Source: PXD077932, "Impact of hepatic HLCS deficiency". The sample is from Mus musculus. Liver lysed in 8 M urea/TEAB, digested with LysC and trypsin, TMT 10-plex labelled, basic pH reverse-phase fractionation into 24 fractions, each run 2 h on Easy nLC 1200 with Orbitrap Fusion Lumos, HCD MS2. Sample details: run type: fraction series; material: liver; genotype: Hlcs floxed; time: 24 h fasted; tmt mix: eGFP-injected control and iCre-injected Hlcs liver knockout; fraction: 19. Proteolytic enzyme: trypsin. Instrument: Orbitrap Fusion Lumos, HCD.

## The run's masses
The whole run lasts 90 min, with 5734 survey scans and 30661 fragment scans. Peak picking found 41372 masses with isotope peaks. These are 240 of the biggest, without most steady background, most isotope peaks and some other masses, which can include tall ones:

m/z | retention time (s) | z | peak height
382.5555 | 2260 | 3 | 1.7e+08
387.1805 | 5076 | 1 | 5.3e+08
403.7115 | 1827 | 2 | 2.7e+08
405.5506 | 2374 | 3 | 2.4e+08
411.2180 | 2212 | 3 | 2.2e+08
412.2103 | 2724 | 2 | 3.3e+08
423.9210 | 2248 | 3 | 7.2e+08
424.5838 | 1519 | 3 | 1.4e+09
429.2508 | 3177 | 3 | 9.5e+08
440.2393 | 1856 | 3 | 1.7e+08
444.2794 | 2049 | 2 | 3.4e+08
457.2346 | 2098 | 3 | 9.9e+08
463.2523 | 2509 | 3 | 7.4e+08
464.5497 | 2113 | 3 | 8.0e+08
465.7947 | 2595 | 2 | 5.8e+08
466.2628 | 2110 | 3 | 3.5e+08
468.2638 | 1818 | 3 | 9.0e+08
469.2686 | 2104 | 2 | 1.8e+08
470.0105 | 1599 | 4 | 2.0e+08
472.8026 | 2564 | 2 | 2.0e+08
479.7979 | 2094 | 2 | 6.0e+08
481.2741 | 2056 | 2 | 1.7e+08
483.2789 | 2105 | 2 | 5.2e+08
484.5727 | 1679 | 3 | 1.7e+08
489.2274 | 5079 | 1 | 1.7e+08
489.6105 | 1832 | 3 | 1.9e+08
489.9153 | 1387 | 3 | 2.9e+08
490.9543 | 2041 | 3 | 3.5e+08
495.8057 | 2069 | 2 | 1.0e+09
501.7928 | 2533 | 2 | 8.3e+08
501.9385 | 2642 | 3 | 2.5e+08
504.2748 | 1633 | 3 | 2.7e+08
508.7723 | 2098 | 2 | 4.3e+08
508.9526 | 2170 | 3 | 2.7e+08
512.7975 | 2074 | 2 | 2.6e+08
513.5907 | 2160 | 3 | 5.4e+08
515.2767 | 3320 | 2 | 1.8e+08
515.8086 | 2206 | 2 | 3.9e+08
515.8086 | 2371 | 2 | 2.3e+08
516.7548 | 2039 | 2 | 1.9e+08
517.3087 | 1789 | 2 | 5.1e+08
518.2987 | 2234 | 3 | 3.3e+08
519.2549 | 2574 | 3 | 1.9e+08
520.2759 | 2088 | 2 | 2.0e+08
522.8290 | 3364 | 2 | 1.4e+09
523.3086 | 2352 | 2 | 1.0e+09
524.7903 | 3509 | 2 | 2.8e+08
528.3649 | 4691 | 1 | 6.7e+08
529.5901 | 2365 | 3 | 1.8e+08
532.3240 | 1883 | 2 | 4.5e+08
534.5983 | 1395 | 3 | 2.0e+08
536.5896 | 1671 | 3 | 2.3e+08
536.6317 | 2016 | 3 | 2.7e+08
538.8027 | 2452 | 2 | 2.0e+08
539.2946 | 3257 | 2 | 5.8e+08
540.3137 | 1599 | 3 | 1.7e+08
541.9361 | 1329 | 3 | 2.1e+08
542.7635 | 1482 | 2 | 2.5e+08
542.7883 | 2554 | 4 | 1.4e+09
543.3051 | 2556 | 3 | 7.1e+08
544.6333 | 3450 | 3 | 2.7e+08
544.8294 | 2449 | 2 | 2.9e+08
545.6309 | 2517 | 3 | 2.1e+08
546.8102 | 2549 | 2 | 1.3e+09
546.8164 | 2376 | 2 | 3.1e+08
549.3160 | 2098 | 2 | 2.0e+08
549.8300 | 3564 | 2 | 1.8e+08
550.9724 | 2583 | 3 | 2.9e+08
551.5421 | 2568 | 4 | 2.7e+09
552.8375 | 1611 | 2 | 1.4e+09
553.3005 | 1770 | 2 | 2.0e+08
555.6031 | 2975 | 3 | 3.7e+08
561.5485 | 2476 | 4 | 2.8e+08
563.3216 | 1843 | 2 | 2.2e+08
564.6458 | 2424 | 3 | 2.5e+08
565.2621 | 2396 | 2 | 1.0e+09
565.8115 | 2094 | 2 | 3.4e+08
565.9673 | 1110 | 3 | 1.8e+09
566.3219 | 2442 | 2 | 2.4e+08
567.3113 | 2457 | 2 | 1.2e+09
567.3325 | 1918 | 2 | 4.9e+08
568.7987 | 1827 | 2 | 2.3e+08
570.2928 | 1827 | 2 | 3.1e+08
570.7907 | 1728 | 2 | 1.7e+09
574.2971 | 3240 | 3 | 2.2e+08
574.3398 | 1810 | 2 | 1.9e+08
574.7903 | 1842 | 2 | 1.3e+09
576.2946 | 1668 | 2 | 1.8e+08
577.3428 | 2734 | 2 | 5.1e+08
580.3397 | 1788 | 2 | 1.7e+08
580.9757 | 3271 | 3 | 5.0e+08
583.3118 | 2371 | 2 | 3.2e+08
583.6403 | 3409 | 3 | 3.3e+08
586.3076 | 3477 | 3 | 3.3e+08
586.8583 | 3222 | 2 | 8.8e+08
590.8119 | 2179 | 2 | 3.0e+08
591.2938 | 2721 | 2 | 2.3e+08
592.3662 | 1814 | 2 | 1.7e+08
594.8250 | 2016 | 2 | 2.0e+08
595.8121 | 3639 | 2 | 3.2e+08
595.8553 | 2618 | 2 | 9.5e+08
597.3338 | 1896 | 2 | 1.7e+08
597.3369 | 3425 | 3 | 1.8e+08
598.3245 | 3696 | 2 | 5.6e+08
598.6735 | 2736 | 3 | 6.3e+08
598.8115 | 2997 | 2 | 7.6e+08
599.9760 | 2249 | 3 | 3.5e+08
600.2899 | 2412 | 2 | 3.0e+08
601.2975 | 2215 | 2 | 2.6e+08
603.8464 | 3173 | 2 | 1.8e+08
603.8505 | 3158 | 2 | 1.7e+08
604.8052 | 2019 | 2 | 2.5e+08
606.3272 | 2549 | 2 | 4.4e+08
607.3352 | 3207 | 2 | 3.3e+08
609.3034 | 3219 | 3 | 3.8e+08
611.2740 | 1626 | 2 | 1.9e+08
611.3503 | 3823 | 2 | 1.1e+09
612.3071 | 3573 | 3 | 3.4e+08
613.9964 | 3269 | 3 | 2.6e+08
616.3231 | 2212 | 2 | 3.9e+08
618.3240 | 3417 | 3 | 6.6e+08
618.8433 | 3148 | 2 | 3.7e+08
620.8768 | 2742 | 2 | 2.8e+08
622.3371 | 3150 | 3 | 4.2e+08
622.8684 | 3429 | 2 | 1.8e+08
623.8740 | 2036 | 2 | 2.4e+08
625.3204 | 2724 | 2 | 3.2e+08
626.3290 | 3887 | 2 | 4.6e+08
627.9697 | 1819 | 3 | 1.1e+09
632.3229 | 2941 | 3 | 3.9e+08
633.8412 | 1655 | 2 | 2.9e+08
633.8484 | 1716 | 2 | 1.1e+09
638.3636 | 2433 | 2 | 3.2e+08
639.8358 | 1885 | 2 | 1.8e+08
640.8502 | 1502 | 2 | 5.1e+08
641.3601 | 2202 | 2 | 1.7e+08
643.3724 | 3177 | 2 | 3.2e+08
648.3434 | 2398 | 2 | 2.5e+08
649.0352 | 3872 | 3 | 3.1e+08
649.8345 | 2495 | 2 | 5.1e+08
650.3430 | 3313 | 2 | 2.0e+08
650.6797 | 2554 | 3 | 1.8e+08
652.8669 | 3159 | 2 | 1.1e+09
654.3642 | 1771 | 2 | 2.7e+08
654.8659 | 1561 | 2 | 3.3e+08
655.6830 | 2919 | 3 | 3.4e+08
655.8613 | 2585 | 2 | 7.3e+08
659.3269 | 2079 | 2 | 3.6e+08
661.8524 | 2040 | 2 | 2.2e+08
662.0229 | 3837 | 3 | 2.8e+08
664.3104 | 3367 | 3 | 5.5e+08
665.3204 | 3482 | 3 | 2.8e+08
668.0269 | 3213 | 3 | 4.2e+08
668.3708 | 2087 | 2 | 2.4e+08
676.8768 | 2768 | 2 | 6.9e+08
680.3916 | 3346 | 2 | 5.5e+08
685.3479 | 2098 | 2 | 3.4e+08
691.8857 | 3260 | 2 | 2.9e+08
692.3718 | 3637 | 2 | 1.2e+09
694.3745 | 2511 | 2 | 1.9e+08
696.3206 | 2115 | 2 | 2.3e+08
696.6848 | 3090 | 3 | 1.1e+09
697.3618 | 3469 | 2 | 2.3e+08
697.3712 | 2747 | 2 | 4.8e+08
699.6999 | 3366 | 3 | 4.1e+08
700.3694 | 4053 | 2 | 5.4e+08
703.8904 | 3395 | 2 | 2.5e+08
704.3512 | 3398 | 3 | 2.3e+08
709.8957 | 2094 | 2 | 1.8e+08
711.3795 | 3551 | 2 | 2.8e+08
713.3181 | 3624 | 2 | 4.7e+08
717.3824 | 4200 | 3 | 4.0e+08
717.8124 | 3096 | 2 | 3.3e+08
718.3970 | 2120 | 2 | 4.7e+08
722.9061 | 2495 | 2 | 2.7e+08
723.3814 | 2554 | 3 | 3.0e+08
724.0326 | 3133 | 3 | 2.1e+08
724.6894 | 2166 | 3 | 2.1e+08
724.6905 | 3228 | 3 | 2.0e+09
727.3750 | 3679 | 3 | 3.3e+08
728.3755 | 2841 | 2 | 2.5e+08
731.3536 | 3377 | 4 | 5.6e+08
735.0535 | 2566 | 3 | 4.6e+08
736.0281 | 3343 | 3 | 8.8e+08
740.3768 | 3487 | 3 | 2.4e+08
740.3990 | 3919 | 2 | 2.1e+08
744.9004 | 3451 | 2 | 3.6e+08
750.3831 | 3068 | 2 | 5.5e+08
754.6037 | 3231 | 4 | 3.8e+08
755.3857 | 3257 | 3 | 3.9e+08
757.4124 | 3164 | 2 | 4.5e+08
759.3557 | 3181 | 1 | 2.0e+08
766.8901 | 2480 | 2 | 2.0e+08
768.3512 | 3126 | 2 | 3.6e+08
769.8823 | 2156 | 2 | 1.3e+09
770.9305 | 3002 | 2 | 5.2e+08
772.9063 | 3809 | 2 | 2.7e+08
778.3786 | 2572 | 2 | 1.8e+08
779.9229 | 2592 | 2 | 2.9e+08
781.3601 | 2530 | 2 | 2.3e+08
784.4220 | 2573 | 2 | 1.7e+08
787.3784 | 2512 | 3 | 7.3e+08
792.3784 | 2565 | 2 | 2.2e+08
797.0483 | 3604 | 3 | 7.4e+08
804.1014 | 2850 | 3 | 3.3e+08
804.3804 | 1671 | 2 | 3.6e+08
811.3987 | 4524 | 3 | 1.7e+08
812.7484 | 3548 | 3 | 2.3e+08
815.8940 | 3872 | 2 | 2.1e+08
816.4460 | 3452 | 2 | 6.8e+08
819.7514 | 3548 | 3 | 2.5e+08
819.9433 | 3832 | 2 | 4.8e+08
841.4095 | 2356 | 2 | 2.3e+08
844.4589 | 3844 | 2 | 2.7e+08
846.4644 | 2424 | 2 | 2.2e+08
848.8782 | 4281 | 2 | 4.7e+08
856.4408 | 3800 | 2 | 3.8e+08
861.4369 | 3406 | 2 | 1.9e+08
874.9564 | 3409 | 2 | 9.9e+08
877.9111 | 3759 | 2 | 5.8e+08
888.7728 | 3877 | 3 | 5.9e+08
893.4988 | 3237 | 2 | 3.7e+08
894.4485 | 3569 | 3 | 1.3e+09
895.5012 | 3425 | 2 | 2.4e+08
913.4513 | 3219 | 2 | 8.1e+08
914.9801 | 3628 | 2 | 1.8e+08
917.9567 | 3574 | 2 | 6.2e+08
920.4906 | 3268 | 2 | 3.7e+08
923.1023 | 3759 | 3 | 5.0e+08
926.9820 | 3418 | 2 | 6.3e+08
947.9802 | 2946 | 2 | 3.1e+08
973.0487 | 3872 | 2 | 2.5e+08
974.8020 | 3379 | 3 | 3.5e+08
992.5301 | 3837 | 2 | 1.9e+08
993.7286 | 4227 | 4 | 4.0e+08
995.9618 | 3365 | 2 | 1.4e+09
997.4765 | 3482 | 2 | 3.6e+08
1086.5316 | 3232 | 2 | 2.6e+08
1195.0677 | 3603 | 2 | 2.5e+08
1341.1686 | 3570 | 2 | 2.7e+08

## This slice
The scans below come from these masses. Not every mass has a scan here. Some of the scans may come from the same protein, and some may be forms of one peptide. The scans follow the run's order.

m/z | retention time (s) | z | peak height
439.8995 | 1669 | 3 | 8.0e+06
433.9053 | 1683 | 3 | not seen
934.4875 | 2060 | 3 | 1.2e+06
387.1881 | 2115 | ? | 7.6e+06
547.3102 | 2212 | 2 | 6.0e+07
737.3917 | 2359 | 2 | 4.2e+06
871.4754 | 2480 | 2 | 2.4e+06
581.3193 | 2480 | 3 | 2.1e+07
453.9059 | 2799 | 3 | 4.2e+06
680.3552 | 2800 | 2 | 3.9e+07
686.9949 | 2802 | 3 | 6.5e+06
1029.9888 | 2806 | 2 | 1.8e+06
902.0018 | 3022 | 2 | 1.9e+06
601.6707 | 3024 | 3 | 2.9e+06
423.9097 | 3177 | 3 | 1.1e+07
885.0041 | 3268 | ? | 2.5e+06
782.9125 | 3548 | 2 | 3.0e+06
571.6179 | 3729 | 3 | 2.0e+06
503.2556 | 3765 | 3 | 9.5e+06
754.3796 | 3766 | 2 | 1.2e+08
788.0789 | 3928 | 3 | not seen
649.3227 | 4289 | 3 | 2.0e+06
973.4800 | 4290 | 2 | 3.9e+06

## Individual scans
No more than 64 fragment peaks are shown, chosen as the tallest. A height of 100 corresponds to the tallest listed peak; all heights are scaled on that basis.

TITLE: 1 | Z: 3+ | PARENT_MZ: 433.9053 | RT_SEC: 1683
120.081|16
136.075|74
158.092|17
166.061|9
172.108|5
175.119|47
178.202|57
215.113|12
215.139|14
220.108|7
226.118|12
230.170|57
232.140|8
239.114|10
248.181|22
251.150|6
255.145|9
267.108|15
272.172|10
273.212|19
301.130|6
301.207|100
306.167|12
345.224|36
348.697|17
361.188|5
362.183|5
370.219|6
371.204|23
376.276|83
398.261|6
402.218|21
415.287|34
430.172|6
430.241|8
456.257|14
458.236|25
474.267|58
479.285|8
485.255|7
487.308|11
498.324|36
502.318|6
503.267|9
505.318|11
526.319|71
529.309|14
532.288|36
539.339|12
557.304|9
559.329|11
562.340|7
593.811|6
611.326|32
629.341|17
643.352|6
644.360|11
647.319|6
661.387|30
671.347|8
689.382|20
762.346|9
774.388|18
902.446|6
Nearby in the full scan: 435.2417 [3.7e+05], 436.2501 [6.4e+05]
Fragment assignments: 175.12: y1, 232.14: y2, 345.22: y3, 474.27: y4, 611.33: y5, 306.17: y5^2+, 774.39: y6, 902.45: y7, 301.21: b1, 398.26: b2, 526.32: b3, 689.38: b4, 158.09: y1-NH3, 215.11: y2-NH3, 456.26: y4-H2O, 273.21: a1, 498.32: a3, 661.39: a4, 226.12: int PQ, 239.11: int HE-CO, 267.11: int HE, 301.13: int YH, 430.17: int YHE, 136.08: immonium Y, 230.17: whole tag
Sequences that fit:
- (+229.16)-APQYHEIGR	99%

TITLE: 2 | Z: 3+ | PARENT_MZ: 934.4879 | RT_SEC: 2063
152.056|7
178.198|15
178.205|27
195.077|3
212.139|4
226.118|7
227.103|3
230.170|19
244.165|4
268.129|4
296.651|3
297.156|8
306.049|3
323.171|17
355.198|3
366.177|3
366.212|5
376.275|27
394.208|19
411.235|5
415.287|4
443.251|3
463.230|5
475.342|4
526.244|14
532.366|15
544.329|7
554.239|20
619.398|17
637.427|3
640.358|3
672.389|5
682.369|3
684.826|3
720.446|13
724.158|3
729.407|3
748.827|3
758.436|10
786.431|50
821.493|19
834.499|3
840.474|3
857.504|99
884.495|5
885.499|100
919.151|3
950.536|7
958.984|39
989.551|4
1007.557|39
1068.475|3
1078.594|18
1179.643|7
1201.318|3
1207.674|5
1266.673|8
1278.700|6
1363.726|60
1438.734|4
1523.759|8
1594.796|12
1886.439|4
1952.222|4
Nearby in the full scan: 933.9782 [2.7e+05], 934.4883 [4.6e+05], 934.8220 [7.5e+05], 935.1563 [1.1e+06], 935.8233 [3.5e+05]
Fragment assignments: 376.28: y1, 475.34: y2, 532.37: y3, 619.40: y4, 720.45: y5, 821.49: y6, 950.54: y7, 1007.56: y8, 1078.59: y9, 1179.64: y10, 1266.67: y11, 1363.73: y12, 682.37: y12^2+, 1523.76: y13, 1594.80: y14, 958.98: y17^2+, 415.29: b2, 544.33: b3, 672.39: b4, 729.41: b5, 786.43: b6, 885.50: b7, 443.25: b7^2+, 1207.67: b10, 1278.70: b11, 1438.73: b12, 989.55: y8-H2O, 758.44: a6, 857.50: a7, 226.12: int PQ, 297.16: int PQA, 323.17: int PPQ, 394.21: int PPQA, 554.24: int PPQAC(+57.02), 230.17: whole tag
Sequences that fit:
- K(+229.16)GEQGGVPPQAC(+57.02)PSTAGETTSGVK(+229.16)	99%

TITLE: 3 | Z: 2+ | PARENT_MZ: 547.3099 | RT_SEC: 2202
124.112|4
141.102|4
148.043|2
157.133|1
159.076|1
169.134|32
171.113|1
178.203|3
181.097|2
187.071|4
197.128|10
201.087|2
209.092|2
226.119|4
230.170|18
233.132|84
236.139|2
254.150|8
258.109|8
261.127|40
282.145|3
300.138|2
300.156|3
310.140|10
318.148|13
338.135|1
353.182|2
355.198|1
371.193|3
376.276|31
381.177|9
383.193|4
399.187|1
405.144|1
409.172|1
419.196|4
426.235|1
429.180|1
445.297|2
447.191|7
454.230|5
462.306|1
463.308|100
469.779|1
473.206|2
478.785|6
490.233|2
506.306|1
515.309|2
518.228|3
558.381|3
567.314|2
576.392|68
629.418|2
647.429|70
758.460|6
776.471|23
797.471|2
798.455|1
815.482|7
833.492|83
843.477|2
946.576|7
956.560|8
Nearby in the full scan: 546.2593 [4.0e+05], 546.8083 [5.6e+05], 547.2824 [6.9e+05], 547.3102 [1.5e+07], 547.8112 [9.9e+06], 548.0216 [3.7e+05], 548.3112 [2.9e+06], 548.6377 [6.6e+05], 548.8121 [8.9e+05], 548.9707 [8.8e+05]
Fragment assignments: 376.28: y1, 463.31: y2, 576.39: y3, 647.43: y4, 776.47: y5, 833.49: y6, 946.58: y7, 261.13: b2, 318.15: b3, 447.19: b4, 518.23: b5, 445.30: y2-H2O, 558.38: y3-H2O, 629.42: y4-H2O, 758.46: y5-H2O, 815.48: y6-H2O, 197.13: b2-CH4SO, 254.15: b3-CH4SO, 300.14: b3-H2O, 383.19: b4-CH4SO, 429.18: b4-H2O, 454.23: b5-CH4SO, 567.31: b6-CH4SO, 233.13: a2, 419.20: a4, 490.23: a5, 515.31: precursor-CH4SO^2+, 159.08: int GE-CO, 171.11: int LG, 187.07: int GE, 201.09: int EA, 258.11: int GEA, 282.15: int LGE-H2O, 300.16: int LGE, 371.19: int LGEA, 230.17: whole tag
Sequences that fit:
- M(+15.99)LGEALSK(+229.16)	99%

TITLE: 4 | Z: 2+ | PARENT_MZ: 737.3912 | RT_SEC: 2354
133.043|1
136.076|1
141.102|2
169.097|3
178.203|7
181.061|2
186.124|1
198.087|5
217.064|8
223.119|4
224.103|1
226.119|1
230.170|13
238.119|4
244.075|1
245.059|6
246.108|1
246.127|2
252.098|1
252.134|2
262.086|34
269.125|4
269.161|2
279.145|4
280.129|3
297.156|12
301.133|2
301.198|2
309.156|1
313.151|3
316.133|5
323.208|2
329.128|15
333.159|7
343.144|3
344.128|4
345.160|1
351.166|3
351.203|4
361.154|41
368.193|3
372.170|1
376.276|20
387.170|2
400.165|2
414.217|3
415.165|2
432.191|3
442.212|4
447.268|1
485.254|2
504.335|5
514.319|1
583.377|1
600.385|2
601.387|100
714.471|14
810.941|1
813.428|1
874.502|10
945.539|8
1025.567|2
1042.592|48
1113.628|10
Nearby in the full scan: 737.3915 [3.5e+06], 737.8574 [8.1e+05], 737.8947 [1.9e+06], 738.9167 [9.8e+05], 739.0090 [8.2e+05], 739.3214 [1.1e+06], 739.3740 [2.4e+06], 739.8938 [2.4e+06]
Fragment assignments: 376.28: y1, 504.34: y2, 601.39: y3, 714.47: y4, 874.50: y5, 945.54: y6, 1042.59: y7, 1113.63: y8, 262.09: b2, 361.15: b3, 432.19: b4, 583.38: y3-H2O, 1025.57: y7-NH3, 198.09: b2-CH4SO, 244.08: b2-H2O, 245.06: b2-NH3, 297.16: b3-CH4SO, 343.14: b3-H2O, 344.13: b3-NH3, 368.19: b4-CH4SO, 415.17: b4-NH3, 333.16: a3, 141.10: int AP-CO, 169.10: int AP, 226.12: int PQ, 329.13: int PAC(+57.02), 345.16: int AC(+57.02)L, 400.17: int APAC(+57.02), 442.21: int PAC(+57.02)L, 133.04: immonium C(cam), 230.17: whole tag
Sequences that fit:
- M(+15.99)NVAPAC(+57.02)LPQK(+229.16)	99%

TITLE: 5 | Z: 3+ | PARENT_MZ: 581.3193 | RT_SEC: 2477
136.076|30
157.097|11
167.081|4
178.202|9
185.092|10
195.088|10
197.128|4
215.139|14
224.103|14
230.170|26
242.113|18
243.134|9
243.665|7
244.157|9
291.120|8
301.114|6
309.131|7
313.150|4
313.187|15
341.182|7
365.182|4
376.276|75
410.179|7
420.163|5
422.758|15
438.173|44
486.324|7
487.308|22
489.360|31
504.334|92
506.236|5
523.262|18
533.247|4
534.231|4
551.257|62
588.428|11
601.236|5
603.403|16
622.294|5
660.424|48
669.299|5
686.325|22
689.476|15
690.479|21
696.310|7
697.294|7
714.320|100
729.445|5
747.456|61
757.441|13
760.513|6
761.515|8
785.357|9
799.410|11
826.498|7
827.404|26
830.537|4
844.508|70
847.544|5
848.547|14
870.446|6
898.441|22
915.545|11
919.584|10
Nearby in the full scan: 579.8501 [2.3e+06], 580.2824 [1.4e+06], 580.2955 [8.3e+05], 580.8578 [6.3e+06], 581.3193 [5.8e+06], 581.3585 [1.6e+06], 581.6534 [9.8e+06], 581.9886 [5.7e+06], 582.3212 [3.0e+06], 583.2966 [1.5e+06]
Fragment assignments: 376.28: y1, 504.33: y2, 603.40: y3, 660.42: y4, 747.46: y5, 844.51: y6, 422.76: y6^2+, 915.55: y7, 195.09: b2, 309.13: b3, 438.17: b4, 551.26: b5, 714.32: b6, 827.40: b7, 898.44: b8, 486.32: y2-H2O, 487.31: y2-NH3, 244.16: y2-NH3^2+, 729.45: y5-H2O, 826.50: y6-H2O, 291.12: b3-H2O, 420.16: b4-H2O, 533.25: b5-H2O, 534.23: b5-NH3, 696.31: b6-H2O, 697.29: b6-NH3, 410.18: a4, 523.26: a5, 686.33: a6, 799.41: a7, 870.45: a8, 157.10: int GV, 167.08: int PS-H2O, 185.09: int PS, 215.14: int EI-CO, 224.10: int PSG-H2O, 242.11: int PSG, 243.13: int EI, 301.11: int GNE, 313.15: int APSG, 341.18: int PSGV, 136.08: immonium Y, 230.17: whole tag
Sequences that fit:
- HGNEIYIAPSGVQK(+229.16)	99%

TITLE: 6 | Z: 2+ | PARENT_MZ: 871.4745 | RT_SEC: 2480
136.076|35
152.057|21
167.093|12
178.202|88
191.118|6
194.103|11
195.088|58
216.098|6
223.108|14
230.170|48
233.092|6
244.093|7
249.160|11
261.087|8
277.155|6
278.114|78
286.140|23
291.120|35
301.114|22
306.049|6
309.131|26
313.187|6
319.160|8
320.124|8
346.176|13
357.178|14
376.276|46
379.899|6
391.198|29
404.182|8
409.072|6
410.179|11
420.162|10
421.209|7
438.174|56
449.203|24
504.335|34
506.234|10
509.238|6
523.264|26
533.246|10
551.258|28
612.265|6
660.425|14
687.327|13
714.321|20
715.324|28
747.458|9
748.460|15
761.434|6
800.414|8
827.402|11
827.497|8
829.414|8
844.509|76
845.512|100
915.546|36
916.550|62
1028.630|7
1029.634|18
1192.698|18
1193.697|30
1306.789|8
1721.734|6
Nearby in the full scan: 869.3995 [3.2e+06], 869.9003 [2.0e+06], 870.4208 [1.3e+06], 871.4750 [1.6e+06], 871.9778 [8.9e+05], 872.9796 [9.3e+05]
The same neutral mass as scan 5, in a different charge state and at about the same time. Shared peaks include scan 5's b6, b7, y1, y2, y4, y5, y6 and y7.
Fragment assignments: 376.28: y1, 504.34: y2, 660.43: y4, 747.46: y5, 844.51: y6, 915.55: y7, 1028.63: y8, 195.09: b2, 309.13: b3, 438.17: b4, 551.26: b5, 714.32: b6, 827.40: b7, 291.12: b3-H2O, 420.16: b4-H2O, 533.25: b5-H2O, 167.09: a2, 410.18: a4, 523.26: a5, 301.11: int GNE, 357.18: int NEI, 136.08: immonium Y, 230.17: whole tag
Sequences that fit:
- HGNEIYIAPSGVQK(+229.16)	99%

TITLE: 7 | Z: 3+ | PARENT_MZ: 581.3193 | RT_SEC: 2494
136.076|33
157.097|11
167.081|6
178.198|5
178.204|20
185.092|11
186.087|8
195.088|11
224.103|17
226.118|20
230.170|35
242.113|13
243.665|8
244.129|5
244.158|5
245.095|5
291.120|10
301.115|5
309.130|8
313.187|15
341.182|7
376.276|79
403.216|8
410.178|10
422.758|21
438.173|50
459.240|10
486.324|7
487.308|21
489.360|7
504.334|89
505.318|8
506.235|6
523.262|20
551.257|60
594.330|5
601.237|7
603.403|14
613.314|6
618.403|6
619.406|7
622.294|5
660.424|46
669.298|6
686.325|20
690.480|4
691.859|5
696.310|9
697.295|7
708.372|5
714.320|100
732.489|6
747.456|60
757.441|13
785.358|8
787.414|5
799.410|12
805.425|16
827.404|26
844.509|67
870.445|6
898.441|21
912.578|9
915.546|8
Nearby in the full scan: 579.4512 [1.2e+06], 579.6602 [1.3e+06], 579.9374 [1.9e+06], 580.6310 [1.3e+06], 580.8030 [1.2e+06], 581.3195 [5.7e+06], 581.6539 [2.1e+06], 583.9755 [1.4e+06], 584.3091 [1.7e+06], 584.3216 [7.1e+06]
Same precursor as scan 5 and at about the same time. The peaks in common include scan 5's y1, y2, y3, y4, y5, y6, y6^2+ and y7.
Fragment assignments: 376.28: y1, 504.33: y2, 603.40: y3, 660.42: y4, 747.46: y5, 844.51: y6, 422.76: y6^2+, 915.55: y7, 195.09: b2, 309.13: b3, 438.17: b4, 551.26: b5, 714.32: b6, 827.40: b7, 898.44: b8, 486.32: y2-H2O, 487.31: y2-NH3, 244.16: y2-NH3^2+, 291.12: b3-H2O, 696.31: b6-H2O, 697.30: b6-NH3, 410.18: a4, 523.26: a5, 686.33: a6, 799.41: a7, 870.45: a8, 157.10: int GV, 167.08: int PS-H2O, 185.09: int PS, 224.10: int PSG-H2O, 226.12: int SGV-H2O, 242.11: int PSG, 244.13: int SGV, 301.12: int GNE, 341.18: int PSGV, 136.08: immonium Y, 230.17: whole tag
Sequences that fit:
- HGNEIYIAPSGVQK(+229.16)	99%

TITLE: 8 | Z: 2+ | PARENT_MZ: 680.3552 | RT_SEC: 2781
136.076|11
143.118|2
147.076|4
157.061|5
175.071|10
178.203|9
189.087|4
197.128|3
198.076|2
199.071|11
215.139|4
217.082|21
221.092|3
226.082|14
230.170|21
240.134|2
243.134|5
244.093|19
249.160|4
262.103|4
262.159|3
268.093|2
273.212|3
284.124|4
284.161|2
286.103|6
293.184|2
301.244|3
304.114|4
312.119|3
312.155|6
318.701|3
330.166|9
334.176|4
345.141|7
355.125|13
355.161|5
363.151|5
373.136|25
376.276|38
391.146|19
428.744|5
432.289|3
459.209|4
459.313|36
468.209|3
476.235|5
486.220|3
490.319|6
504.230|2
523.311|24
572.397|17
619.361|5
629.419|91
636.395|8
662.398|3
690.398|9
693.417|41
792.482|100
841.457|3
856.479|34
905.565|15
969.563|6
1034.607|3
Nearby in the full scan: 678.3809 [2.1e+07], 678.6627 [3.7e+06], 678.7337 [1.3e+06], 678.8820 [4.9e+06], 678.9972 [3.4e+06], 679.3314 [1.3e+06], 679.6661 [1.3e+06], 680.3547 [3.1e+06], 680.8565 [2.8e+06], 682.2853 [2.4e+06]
Fragment assignments: 376.28: y1, 523.31: y2, 636.40: y3, 693.42: y4, 856.48: y5, 428.74: y5^2+, 969.56: y6, 175.07: b2, 262.10: b3, 391.15: b4, 504.23: b5, 459.31: y2-CH4SO, 572.40: y3-CH4SO, 629.42: y4-CH4SO, 792.48: y5-CH4SO, 905.57: y6-CH4SO, 1034.61: y7-CH4SO, 157.06: b2-H2O, 244.09: b3-H2O, 373.14: b4-H2O, 486.22: b5-H2O, 147.08: a2, 363.15: a4, 476.24: a5, 286.10: int SSE-H2O, 304.11: int SSE, 312.16: int SEI-H2O, 330.17: int SEI, 334.18: int IYG, 136.08: immonium Y, 230.17: whole tag
Sequences that fit:
- SSSEIYGLM(+15.99)K(+229.16)	99%

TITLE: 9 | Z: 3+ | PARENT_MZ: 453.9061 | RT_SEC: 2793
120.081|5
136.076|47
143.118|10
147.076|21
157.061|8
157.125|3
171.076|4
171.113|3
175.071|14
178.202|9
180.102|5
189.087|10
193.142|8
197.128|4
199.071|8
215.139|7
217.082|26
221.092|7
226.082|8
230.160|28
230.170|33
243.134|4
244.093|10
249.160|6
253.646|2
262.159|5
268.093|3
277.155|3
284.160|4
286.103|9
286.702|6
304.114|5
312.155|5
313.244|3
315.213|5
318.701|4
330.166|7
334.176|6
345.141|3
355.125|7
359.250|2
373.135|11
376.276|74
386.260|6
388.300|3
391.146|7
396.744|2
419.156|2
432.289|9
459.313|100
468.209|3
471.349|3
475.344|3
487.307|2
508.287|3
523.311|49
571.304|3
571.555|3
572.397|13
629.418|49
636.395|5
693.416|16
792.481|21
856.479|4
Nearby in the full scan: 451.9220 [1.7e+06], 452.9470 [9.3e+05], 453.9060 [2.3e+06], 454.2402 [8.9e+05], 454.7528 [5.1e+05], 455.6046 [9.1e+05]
The same neutral mass as scan 8, at another charge and at about the same time. Recurring here: scan 8's b2, b4, y1, y2, y3, y4 and y5.
Fragment assignments: 376.28: y1, 523.31: y2, 262.16: y2^2+, 636.40: y3, 318.70: y3^2+, 693.42: y4, 856.48: y5, 175.07: b2, 391.15: b4, 359.25: y1-NH3, 459.31: y2-CH4SO, 230.16: y2-CH4SO^2+, 253.65: y2-NH3^2+, 572.40: y3-CH4SO, 286.70: y3-CH4SO^2+, 629.42: y4-CH4SO, 792.48: y5-CH4SO, 157.06: b2-H2O, 244.09: b3-H2O, 373.14: b4-H2O, 147.08: a2, 286.10: int SSE-H2O, 304.11: int SSE, 312.16: int SEI-H2O, 330.17: int SEI, 334.18: int IYG, 136.08: immonium Y, 230.17: whole tag
Sequences that fit:
- SSSEIYGLM(+15.99)K(+229.16)	99%

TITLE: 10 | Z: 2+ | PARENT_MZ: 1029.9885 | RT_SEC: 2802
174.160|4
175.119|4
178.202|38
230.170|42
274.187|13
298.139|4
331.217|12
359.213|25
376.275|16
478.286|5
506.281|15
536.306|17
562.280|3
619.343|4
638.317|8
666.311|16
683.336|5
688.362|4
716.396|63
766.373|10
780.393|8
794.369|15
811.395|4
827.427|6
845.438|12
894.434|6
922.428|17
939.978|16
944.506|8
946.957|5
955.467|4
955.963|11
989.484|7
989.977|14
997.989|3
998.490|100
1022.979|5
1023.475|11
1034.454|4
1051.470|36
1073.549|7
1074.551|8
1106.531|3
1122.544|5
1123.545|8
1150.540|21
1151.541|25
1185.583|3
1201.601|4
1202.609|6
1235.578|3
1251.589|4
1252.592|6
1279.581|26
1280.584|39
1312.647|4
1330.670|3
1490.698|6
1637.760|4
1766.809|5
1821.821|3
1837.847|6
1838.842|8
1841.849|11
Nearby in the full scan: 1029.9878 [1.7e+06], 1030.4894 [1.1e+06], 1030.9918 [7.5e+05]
Fragment assignments: 376.28: y1, 536.31: y2, 683.34: y3, 780.39: y4, 359.21: b1, 506.28: b2, 666.31: b3, 794.37: b4, 922.43: b5, 1051.47: b6, 1150.54: b7, 1279.58: b8, 619.34: y3-CH4SO, 716.40: y4-CH4SO, 845.44: y5-CH4SO, 944.51: y6-CH4SO, 1073.55: y7-CH4SO, 1201.60: y8-CH4SO, 1034.45: b6-NH3, 331.22: a1, 478.29: a2, 638.32: a3, 766.37: a4, 894.43: a5, 1023.48: a6, 1122.54: a7, 1251.59: a8, 997.99: precursor-CH4SO^2+, 230.17: whole tag, 1074.55: y7-CH4SO 13C, 1151.54: b7 13C, 1252.59: a8 13C, 1280.58: b8 13C
Sequences that fit:
- (+229.16)-EFC(+57.02)QQEVEPM(+15.99)C(+57.02)K(+229.16)	99%

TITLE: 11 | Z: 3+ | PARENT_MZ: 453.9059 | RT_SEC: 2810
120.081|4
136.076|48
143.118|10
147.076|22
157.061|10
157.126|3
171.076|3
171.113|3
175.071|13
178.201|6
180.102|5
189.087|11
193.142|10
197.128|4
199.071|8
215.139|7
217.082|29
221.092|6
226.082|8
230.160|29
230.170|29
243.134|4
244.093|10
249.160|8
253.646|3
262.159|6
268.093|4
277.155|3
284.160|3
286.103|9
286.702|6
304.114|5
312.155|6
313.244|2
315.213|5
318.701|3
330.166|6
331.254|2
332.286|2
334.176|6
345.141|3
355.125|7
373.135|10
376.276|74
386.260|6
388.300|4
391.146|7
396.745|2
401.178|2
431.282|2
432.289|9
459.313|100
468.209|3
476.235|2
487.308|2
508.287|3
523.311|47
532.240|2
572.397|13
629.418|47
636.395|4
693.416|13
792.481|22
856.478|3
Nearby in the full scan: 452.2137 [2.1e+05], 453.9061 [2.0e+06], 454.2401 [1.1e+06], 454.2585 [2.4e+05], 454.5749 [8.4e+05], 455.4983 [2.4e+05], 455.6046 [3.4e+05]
The same neutral mass as scan 8, at another charge and at about the same time. The peaks in common include scan 8's b2, b4, y1, y2, y3, y4 and y5.
Fragment assignments: 376.28: y1, 523.31: y2, 262.16: y2^2+, 636.40: y3, 318.70: y3^2+, 693.42: y4, 856.48: y5, 175.07: b2, 391.15: b4, 459.31: y2-CH4SO, 230.16: y2-CH4SO^2+, 253.65: y2-NH3^2+, 572.40: y3-CH4SO, 286.70: y3-CH4SO^2+, 629.42: y4-CH4SO, 792.48: y5-CH4SO, 157.06: b2-H2O, 244.09: b3-H2O, 373.14: b4-H2O, 147.08: a2, 286.10: int SSE-H2O, 304.11: int SSE, 312.16: int SEI-H2O, 330.17: int SEI, 334.18: int IYG, 136.08: immonium Y, 230.17: whole tag
Sequences that fit:
- SSSEIYGLM(+15.99)K(+229.16)	99%

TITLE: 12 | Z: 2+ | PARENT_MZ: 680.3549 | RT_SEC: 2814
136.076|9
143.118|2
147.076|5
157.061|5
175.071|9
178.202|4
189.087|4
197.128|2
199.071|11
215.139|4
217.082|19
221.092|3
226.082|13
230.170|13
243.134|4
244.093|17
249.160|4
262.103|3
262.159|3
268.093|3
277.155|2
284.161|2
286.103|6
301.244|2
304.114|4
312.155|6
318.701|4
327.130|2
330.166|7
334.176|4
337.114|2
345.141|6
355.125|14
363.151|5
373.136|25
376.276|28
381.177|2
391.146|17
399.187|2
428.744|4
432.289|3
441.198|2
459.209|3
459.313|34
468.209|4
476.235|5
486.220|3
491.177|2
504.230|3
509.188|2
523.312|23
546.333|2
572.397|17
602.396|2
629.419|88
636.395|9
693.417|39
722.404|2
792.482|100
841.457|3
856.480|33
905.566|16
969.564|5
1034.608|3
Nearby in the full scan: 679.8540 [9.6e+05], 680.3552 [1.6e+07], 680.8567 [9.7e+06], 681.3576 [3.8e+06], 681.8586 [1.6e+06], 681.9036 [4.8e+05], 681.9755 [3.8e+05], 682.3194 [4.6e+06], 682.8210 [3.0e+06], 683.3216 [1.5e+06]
The same precursor as scan 8. Shared peaks include that scan's b5, y1, y2, y3, y4, y5, y5^2+ and y6.
Fragment assignments: 376.28: y1, 523.31: y2, 636.40: y3, 693.42: y4, 856.48: y5, 428.74: y5^2+, 969.56: y6, 175.07: b2, 262.10: b3, 391.15: b4, 504.23: b5, 459.31: y2-CH4SO, 572.40: y3-CH4SO, 629.42: y4-CH4SO, 792.48: y5-CH4SO, 905.57: y6-CH4SO, 1034.61: y7-CH4SO, 157.06: b2-H2O, 244.09: b3-H2O, 373.14: b4-H2O, 486.22: b5-H2O, 147.08: a2, 363.15: a4, 476.24: a5, 286.10: int SSE-H2O, 304.11: int SSE, 312.16: int SEI-H2O, 330.17: int SEI, 334.18: int IYG, 136.08: immonium Y, 230.17: whole tag
Sequences that fit:
- SSSEIYGLM(+15.99)K(+229.16)	99%

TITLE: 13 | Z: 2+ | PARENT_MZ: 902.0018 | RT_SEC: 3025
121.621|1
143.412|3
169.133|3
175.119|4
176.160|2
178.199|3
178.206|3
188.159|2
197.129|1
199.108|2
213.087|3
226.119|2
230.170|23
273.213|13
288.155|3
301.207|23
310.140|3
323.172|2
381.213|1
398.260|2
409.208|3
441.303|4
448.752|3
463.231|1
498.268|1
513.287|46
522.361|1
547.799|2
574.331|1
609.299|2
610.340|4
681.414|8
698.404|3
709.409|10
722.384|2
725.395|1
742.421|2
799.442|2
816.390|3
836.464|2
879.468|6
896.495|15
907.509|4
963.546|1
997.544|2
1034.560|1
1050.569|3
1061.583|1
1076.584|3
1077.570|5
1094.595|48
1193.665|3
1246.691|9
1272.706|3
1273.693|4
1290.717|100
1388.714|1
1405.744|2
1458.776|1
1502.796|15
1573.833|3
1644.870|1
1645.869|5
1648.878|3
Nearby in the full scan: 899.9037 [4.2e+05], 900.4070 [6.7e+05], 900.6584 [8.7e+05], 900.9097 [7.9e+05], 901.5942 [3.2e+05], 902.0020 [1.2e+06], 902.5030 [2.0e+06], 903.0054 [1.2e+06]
Fragment assignments: 175.12: y1, 574.33: y5, 742.42: y7, 799.44: y8, 896.50: y9, 448.75: y9^2+, 997.54: y10, 1094.60: y11, 547.80: y11^2+, 1193.67: y12, 1290.72: y13, 1405.74: y14, 1502.80: y15, 301.21: b1, 398.26: b2, 513.29: b3, 610.34: b4, 709.41: b5, 907.51: b7, 1061.58: b9, 725.40: y7-NH3, 879.47: y9-NH3, 1076.58: y11-H2O, 1077.57: y11-NH3, 1272.71: y13-H2O, 1273.69: y13-NH3, 1388.71: y14-NH3, 273.21: a1, 681.41: a5, 169.13: int PV-CO, 197.13: int PV, 199.11: int PT, 213.09: int PD, 226.12: int GPA, 310.14: int PDP, 323.17: int PGPA, 409.21: int PDPV, 230.17: whole tag
Sequences that fit:
- (+229.16)-APDPVPTPGPASAQLR	99%

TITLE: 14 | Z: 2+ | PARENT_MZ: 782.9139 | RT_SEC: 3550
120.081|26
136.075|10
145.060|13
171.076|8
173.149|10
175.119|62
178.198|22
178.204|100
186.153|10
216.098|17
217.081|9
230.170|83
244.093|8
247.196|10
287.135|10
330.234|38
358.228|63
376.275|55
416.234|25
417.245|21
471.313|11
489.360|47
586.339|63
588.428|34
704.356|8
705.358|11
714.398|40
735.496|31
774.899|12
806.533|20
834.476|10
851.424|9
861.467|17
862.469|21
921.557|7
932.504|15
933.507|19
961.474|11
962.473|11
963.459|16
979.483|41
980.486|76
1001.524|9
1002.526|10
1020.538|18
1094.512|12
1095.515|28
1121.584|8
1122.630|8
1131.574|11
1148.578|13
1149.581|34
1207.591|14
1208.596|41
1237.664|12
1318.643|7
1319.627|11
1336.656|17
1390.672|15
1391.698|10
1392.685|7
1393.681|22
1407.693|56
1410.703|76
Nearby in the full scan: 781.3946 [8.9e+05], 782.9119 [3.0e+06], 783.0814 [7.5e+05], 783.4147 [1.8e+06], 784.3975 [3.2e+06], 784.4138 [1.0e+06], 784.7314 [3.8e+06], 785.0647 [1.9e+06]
Fragment assignments: 175.12: y1, 417.25: y3, 704.36: y6, 851.42: y7, 979.48: y8, 1094.51: y9, 1207.59: y10, 358.23: b1, 471.31: b2, 586.34: b3, 714.40: b4, 861.47: b5, 932.50: b6, 1148.58: b8, 287.14: y2-NH3, 961.47: y8-H2O, 1001.52: b7-H2O, 330.23: a1, 120.08: immonium F, 230.17: whole tag, 962.47: y8-H2O 13C, 1002.53: b7-H2O 13C
Sequences that fit:
- (+229.16)-QIDQFASEIER	99%

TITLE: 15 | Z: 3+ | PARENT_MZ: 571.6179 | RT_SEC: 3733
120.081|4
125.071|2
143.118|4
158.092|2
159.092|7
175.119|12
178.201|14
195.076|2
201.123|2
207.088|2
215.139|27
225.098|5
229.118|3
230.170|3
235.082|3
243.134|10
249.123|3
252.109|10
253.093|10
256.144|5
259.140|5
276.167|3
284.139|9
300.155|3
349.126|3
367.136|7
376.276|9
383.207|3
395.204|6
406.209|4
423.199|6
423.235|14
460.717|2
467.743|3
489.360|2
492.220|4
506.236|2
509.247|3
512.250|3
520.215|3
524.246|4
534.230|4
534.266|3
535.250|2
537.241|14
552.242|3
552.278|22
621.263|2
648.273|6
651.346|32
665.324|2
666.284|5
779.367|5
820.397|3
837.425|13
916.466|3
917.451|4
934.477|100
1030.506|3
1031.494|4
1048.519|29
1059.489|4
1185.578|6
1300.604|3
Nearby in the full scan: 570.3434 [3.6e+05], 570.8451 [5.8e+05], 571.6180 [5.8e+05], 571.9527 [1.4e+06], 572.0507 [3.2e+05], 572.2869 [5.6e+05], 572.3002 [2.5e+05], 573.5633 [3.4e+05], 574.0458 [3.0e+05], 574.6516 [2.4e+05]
Fragment assignments: 175.12: y1, 276.17: y2, 423.24: y3, 552.28: y4, 651.35: y5, 837.43: y6, 934.48: y7, 467.74: y7^2+, 1048.52: y8, 1185.58: y9, 1300.60: y10, 243.13: b2, 300.16: b3, 665.32: b6, 779.37: b7, 158.09: y1-NH3, 259.14: y2-NH3, 406.21: y3-NH3, 534.27: y4-H2O, 535.25: y4-NH3, 820.40: y6-NH3, 916.47: y7-H2O, 917.45: y7-NH3, 1030.51: y8-H2O, 1031.49: y8-NH3, 215.14: a2, 201.12: int ID-CO, 225.10: int DH-CO, 229.12: int ID, 249.12: int FT, 252.11: int HN, 253.09: int DH, 256.14: int PW-CO, 284.14: int PW, 367.14: int DHN, 383.21: int PWV, 423.20: int GIDH, 512.25: int PWVE, 120.08: immonium F, 159.09: immonium W
Sequences that fit:
- LEGIDHNPWVEFTR	99%

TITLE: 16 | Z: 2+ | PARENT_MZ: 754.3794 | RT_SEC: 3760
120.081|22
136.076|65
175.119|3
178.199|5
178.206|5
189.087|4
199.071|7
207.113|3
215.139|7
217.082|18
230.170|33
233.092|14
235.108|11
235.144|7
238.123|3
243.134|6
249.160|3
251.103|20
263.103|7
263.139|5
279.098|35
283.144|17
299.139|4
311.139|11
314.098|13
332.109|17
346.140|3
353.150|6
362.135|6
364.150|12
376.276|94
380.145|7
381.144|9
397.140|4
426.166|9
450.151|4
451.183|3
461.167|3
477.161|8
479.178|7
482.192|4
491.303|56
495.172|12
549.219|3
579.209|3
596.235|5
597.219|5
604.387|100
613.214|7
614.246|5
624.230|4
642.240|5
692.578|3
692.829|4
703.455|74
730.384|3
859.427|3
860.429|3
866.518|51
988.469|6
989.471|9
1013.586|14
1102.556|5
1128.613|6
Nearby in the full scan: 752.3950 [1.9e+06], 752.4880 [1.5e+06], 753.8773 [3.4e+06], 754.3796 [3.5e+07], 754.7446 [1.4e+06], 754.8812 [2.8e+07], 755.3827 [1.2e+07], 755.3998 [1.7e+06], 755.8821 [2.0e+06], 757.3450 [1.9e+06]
Fragment assignments: 376.28: y1, 491.30: y2, 604.39: y3, 703.46: y4, 866.52: y5, 1013.59: y6, 1128.61: y7, 279.10: b2, 380.15: b3, 495.17: b4, 642.24: b5, 362.14: b3-H2O, 477.16: b4-H2O, 624.23: b5-H2O, 251.10: a2, 614.25: a5, 189.09: int DT-CO, 199.07: int DT-H2O, 217.08: int DT, 235.11: int DF-CO, 235.14: int YV-CO, 263.10: int DF, 263.14: int YV, 283.14: int FY-CO, 311.14: int FY, 314.10: int DTD-H2O, 332.11: int DTD, 346.14: int TDF-H2O, 364.15: int TDF, 426.17: int DFY, 479.18: int DTDF, 120.08: immonium F, 136.08: immonium Y, 230.17: whole tag
Sequences that fit:
- YDTDFYVLDK(+229.16)	99%

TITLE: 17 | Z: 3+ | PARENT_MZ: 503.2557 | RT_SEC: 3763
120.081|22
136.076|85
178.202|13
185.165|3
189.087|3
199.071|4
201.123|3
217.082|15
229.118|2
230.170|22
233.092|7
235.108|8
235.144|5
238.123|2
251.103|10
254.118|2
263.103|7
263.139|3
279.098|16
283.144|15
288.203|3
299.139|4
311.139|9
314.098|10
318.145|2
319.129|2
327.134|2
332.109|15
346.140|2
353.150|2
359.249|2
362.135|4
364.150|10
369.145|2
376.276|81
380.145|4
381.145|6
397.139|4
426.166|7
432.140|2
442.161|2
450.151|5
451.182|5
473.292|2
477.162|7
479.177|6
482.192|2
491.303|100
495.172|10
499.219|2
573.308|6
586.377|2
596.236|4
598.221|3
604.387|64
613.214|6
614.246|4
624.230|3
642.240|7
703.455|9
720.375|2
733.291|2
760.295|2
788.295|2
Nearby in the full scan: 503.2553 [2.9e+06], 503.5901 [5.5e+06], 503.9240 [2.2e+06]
Same neutral mass as scan 16, in a different charge state and at about the same time. Recurring here: that scan's b2, b3, b4, b5, y1, y2, y3 and y4.
Fragment assignments: 376.28: y1, 491.30: y2, 604.39: y3, 703.46: y4, 279.10: b2, 380.15: b3, 495.17: b4, 642.24: b5, 359.25: y1-NH3, 473.29: y2-H2O, 586.38: y3-H2O, 362.14: b3-H2O, 477.16: b4-H2O, 624.23: b5-H2O, 251.10: a2, 614.25: a5, 189.09: int DT-CO, 199.07: int DT-H2O, 201.12: int LD-CO, 217.08: int DT, 229.12: int LD, 235.11: int DF-CO, 235.14: int YV-CO, 263.10: int DF, 263.14: int YV, 283.14: int FY-CO, 311.14: int FY, 314.10: int DTD-H2O, 332.11: int DTD, 346.14: int TDF-H2O, 364.15: int TDF, 426.17: int DFY, 479.18: int DTDF, 120.08: immonium F, 136.08: immonium Y, 230.17: whole tag
Sequences that fit:
- YDTDFYVLDK(+229.16)	99%

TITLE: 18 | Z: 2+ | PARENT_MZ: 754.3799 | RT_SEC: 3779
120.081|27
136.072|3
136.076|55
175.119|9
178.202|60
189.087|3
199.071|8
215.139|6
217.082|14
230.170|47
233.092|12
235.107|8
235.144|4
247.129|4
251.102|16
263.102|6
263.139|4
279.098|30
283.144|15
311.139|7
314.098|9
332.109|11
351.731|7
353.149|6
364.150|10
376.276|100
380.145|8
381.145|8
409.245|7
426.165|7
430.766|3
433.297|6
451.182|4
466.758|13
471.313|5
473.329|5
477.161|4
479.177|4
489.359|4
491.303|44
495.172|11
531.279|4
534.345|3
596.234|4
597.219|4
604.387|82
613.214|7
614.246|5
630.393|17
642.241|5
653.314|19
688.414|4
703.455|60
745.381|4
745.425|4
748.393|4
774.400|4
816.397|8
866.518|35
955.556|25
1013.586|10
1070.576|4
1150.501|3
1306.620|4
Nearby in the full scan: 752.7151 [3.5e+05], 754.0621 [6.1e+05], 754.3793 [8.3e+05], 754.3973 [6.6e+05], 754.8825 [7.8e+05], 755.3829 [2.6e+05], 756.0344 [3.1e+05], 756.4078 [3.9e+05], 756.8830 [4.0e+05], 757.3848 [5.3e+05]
Same neutral mass as scan 17, at another charge and at about the same time. Shared peaks include scan 17's b2, b3, b4, b5, y1, y2, y3 and y4.
Fragment assignments: 376.28: y1, 491.30: y2, 604.39: y3, 703.46: y4, 866.52: y5, 1013.59: y6, 279.10: b2, 380.15: b3, 495.17: b4, 642.24: b5, 477.16: b4-H2O, 251.10: a2, 614.25: a5, 745.38: precursor-H2O^2+, 189.09: int DT-CO, 199.07: int DT-H2O, 217.08: int DT, 235.11: int DF-CO, 235.14: int YV-CO, 263.10: int DF, 263.14: int YV, 283.14: int FY-CO, 311.14: int FY, 314.10: int DTD-H2O, 332.11: int DTD, 364.15: int TDF, 426.17: int DFY, 479.18: int DTDF, 120.08: immonium F, 136.08: immonium Y, 230.17: whole tag
Sequences that fit:
- YDTDFYVLDK(+229.16)	99%

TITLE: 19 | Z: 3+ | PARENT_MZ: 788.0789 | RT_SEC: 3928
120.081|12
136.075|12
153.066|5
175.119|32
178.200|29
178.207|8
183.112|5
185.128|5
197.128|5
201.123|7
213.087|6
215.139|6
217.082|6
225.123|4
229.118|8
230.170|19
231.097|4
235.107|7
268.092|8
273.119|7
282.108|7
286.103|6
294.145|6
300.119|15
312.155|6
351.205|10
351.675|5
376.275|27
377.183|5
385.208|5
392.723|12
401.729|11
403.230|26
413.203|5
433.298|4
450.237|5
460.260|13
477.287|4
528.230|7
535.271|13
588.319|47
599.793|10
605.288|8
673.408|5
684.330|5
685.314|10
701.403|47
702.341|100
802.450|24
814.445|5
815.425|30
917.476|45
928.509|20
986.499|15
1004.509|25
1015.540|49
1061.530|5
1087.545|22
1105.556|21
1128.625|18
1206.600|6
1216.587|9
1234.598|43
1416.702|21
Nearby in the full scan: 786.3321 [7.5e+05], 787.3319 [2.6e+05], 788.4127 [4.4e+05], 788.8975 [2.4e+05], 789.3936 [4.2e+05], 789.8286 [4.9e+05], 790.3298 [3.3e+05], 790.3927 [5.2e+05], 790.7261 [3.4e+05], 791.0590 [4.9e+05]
Fragment assignments: 175.12: y1, 403.23: y3, 605.29: y5, 702.34: y6, 351.68: y6^2+, 815.43: y7, 928.51: y8, 1015.54: y9, 1128.63: y10, 460.26: b2, 588.32: b3, 701.40: b4, 802.45: b5, 917.48: b6, 1004.51: b7, 1105.56: b8, 1234.60: b9, 273.12: y2-NH3, 294.15: y5-H2O^2+, 684.33: y6-H2O, 685.31: y6-NH3, 986.50: b7-H2O, 1087.55: b8-H2O, 1216.59: b9-H2O, 1416.70: b11-H2O, 673.41: a4, 1206.60: a9, 183.11: int IS-H2O, 197.13: int LT-H2O, 201.12: int IS, 213.09: int TE-H2O, 215.14: int LT, 217.08: int TD, 229.12: int DI, 231.10: int TE, 282.11: int PSD-H2O, 300.12: int PSD, 413.20: int LPSD, 528.23: int PSDID, 230.17: whole tag
Sequences that fit:
- (+229.16)-TEQLTDSTEISLLPSDIDR	99%

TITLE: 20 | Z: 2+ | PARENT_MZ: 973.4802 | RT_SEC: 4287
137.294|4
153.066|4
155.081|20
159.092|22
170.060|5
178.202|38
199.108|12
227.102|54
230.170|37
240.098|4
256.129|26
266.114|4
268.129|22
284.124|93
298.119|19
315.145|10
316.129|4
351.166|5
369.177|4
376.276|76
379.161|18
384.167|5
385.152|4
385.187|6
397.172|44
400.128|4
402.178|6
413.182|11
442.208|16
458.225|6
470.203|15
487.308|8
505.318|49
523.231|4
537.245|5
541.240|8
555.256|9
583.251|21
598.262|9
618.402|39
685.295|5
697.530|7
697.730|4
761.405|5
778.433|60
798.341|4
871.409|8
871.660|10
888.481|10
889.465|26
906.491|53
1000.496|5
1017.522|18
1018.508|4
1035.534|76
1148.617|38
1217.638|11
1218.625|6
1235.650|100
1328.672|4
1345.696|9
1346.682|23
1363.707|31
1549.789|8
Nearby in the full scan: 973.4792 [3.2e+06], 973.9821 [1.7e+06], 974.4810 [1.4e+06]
Fragment assignments: 376.28: y1, 505.32: y2, 618.40: y3, 778.43: y4, 906.49: y5, 1035.53: y6, 1148.62: y7, 1235.65: y8, 1363.71: y9, 1549.79: y10, 268.13: b3, 397.17: b4, 583.25: b5, 798.34: b7, 487.31: y2-H2O, 761.41: y4-NH3, 888.48: y5-H2O, 889.47: y5-NH3, 1017.52: y6-H2O, 1018.51: y6-NH3, 1217.64: y8-H2O, 1218.63: y8-NH3, 1345.70: y9-H2O, 1346.68: y9-NH3, 153.07: b2-H2O, 379.16: b4-H2O, 369.18: a4, 555.26: a5, 155.08: int GP, 199.11: int PE-CO, 227.10: int PE, 266.11: int GPE-H2O, 284.12: int GPE, 298.12: int EW-H2O, 315.15: int WQ, 316.13: int EW, 384.17: int WQS-H2O, 402.18: int WQS, 413.18: int PEW, 458.23: int QSLE, 470.20: int GPEW, 541.24: int PEWQ, 159.09: immonium W, 230.17: whole tag
Sequences that fit:
- (+42.01)-AGPEWQSLEQC(+57.02)LEK(+229.16)	99%

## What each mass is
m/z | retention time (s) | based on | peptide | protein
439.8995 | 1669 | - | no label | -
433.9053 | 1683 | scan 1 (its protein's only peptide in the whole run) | (+229.16)-APQYHEIGR | Slc4a7 (rests on one peptide)
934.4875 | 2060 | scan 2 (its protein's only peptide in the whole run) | K(+229.16)GEQGGVPPQAC(+57.02)PSTAGETTSGVK(+229.16) | Eif2b4 (rests on one peptide)
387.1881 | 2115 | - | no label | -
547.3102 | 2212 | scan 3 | M(+15.99)LGEALSK(+229.16) | Phb2
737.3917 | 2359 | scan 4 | M(+15.99)NVAPAC(+57.02)LPQK(+229.16) | F10
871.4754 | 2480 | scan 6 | HGNEIYIAPSGVQK(+229.16) | Apip
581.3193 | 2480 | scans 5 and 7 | HGNEIYIAPSGVQK(+229.16) | Apip
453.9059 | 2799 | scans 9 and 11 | SSSEIYGLM(+15.99)K(+229.16) | Gk
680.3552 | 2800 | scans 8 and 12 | SSSEIYGLM(+15.99)K(+229.16) | Gk
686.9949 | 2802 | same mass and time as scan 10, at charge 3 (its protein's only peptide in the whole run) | (+229.16)-EFC(+57.02)QQEVEPM(+15.99)C(+57.02)K(+229.16) | Otub1 (rests on one peptide)
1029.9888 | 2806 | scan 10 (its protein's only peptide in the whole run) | (+229.16)-EFC(+57.02)QQEVEPM(+15.99)C(+57.02)K(+229.16) | Otub1 (rests on one peptide)
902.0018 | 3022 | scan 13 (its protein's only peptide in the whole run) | (+229.16)-APDPVPTPGPASAQLR | Fads1 (rests on one peptide)
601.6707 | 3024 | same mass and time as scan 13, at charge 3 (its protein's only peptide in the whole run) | (+229.16)-APDPVPTPGPASAQLR | Fads1 (rests on one peptide)
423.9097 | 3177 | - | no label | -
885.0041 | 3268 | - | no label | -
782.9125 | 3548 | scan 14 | (+229.16)-QIDQFASEIER | Bdh2
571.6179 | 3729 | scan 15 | LEGIDHNPWVEFTR | Kyat1
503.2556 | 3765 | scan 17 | YDTDFYVLDK(+229.16) | Dars1
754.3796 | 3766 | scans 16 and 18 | YDTDFYVLDK(+229.16) | Dars1
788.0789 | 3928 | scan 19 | (+229.16)-TEQLTDSTEISLLPSDIDR | Gpd2
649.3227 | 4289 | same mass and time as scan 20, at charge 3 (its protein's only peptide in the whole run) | (+42.01)-AGPEWQSLEQC(+57.02)LEK(+229.16) | Upb1 (rests on one peptide)
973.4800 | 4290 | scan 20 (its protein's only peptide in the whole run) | (+42.01)-AGPEWQSLEQC(+57.02)LEK(+229.16) | Upb1 (rests on one peptide)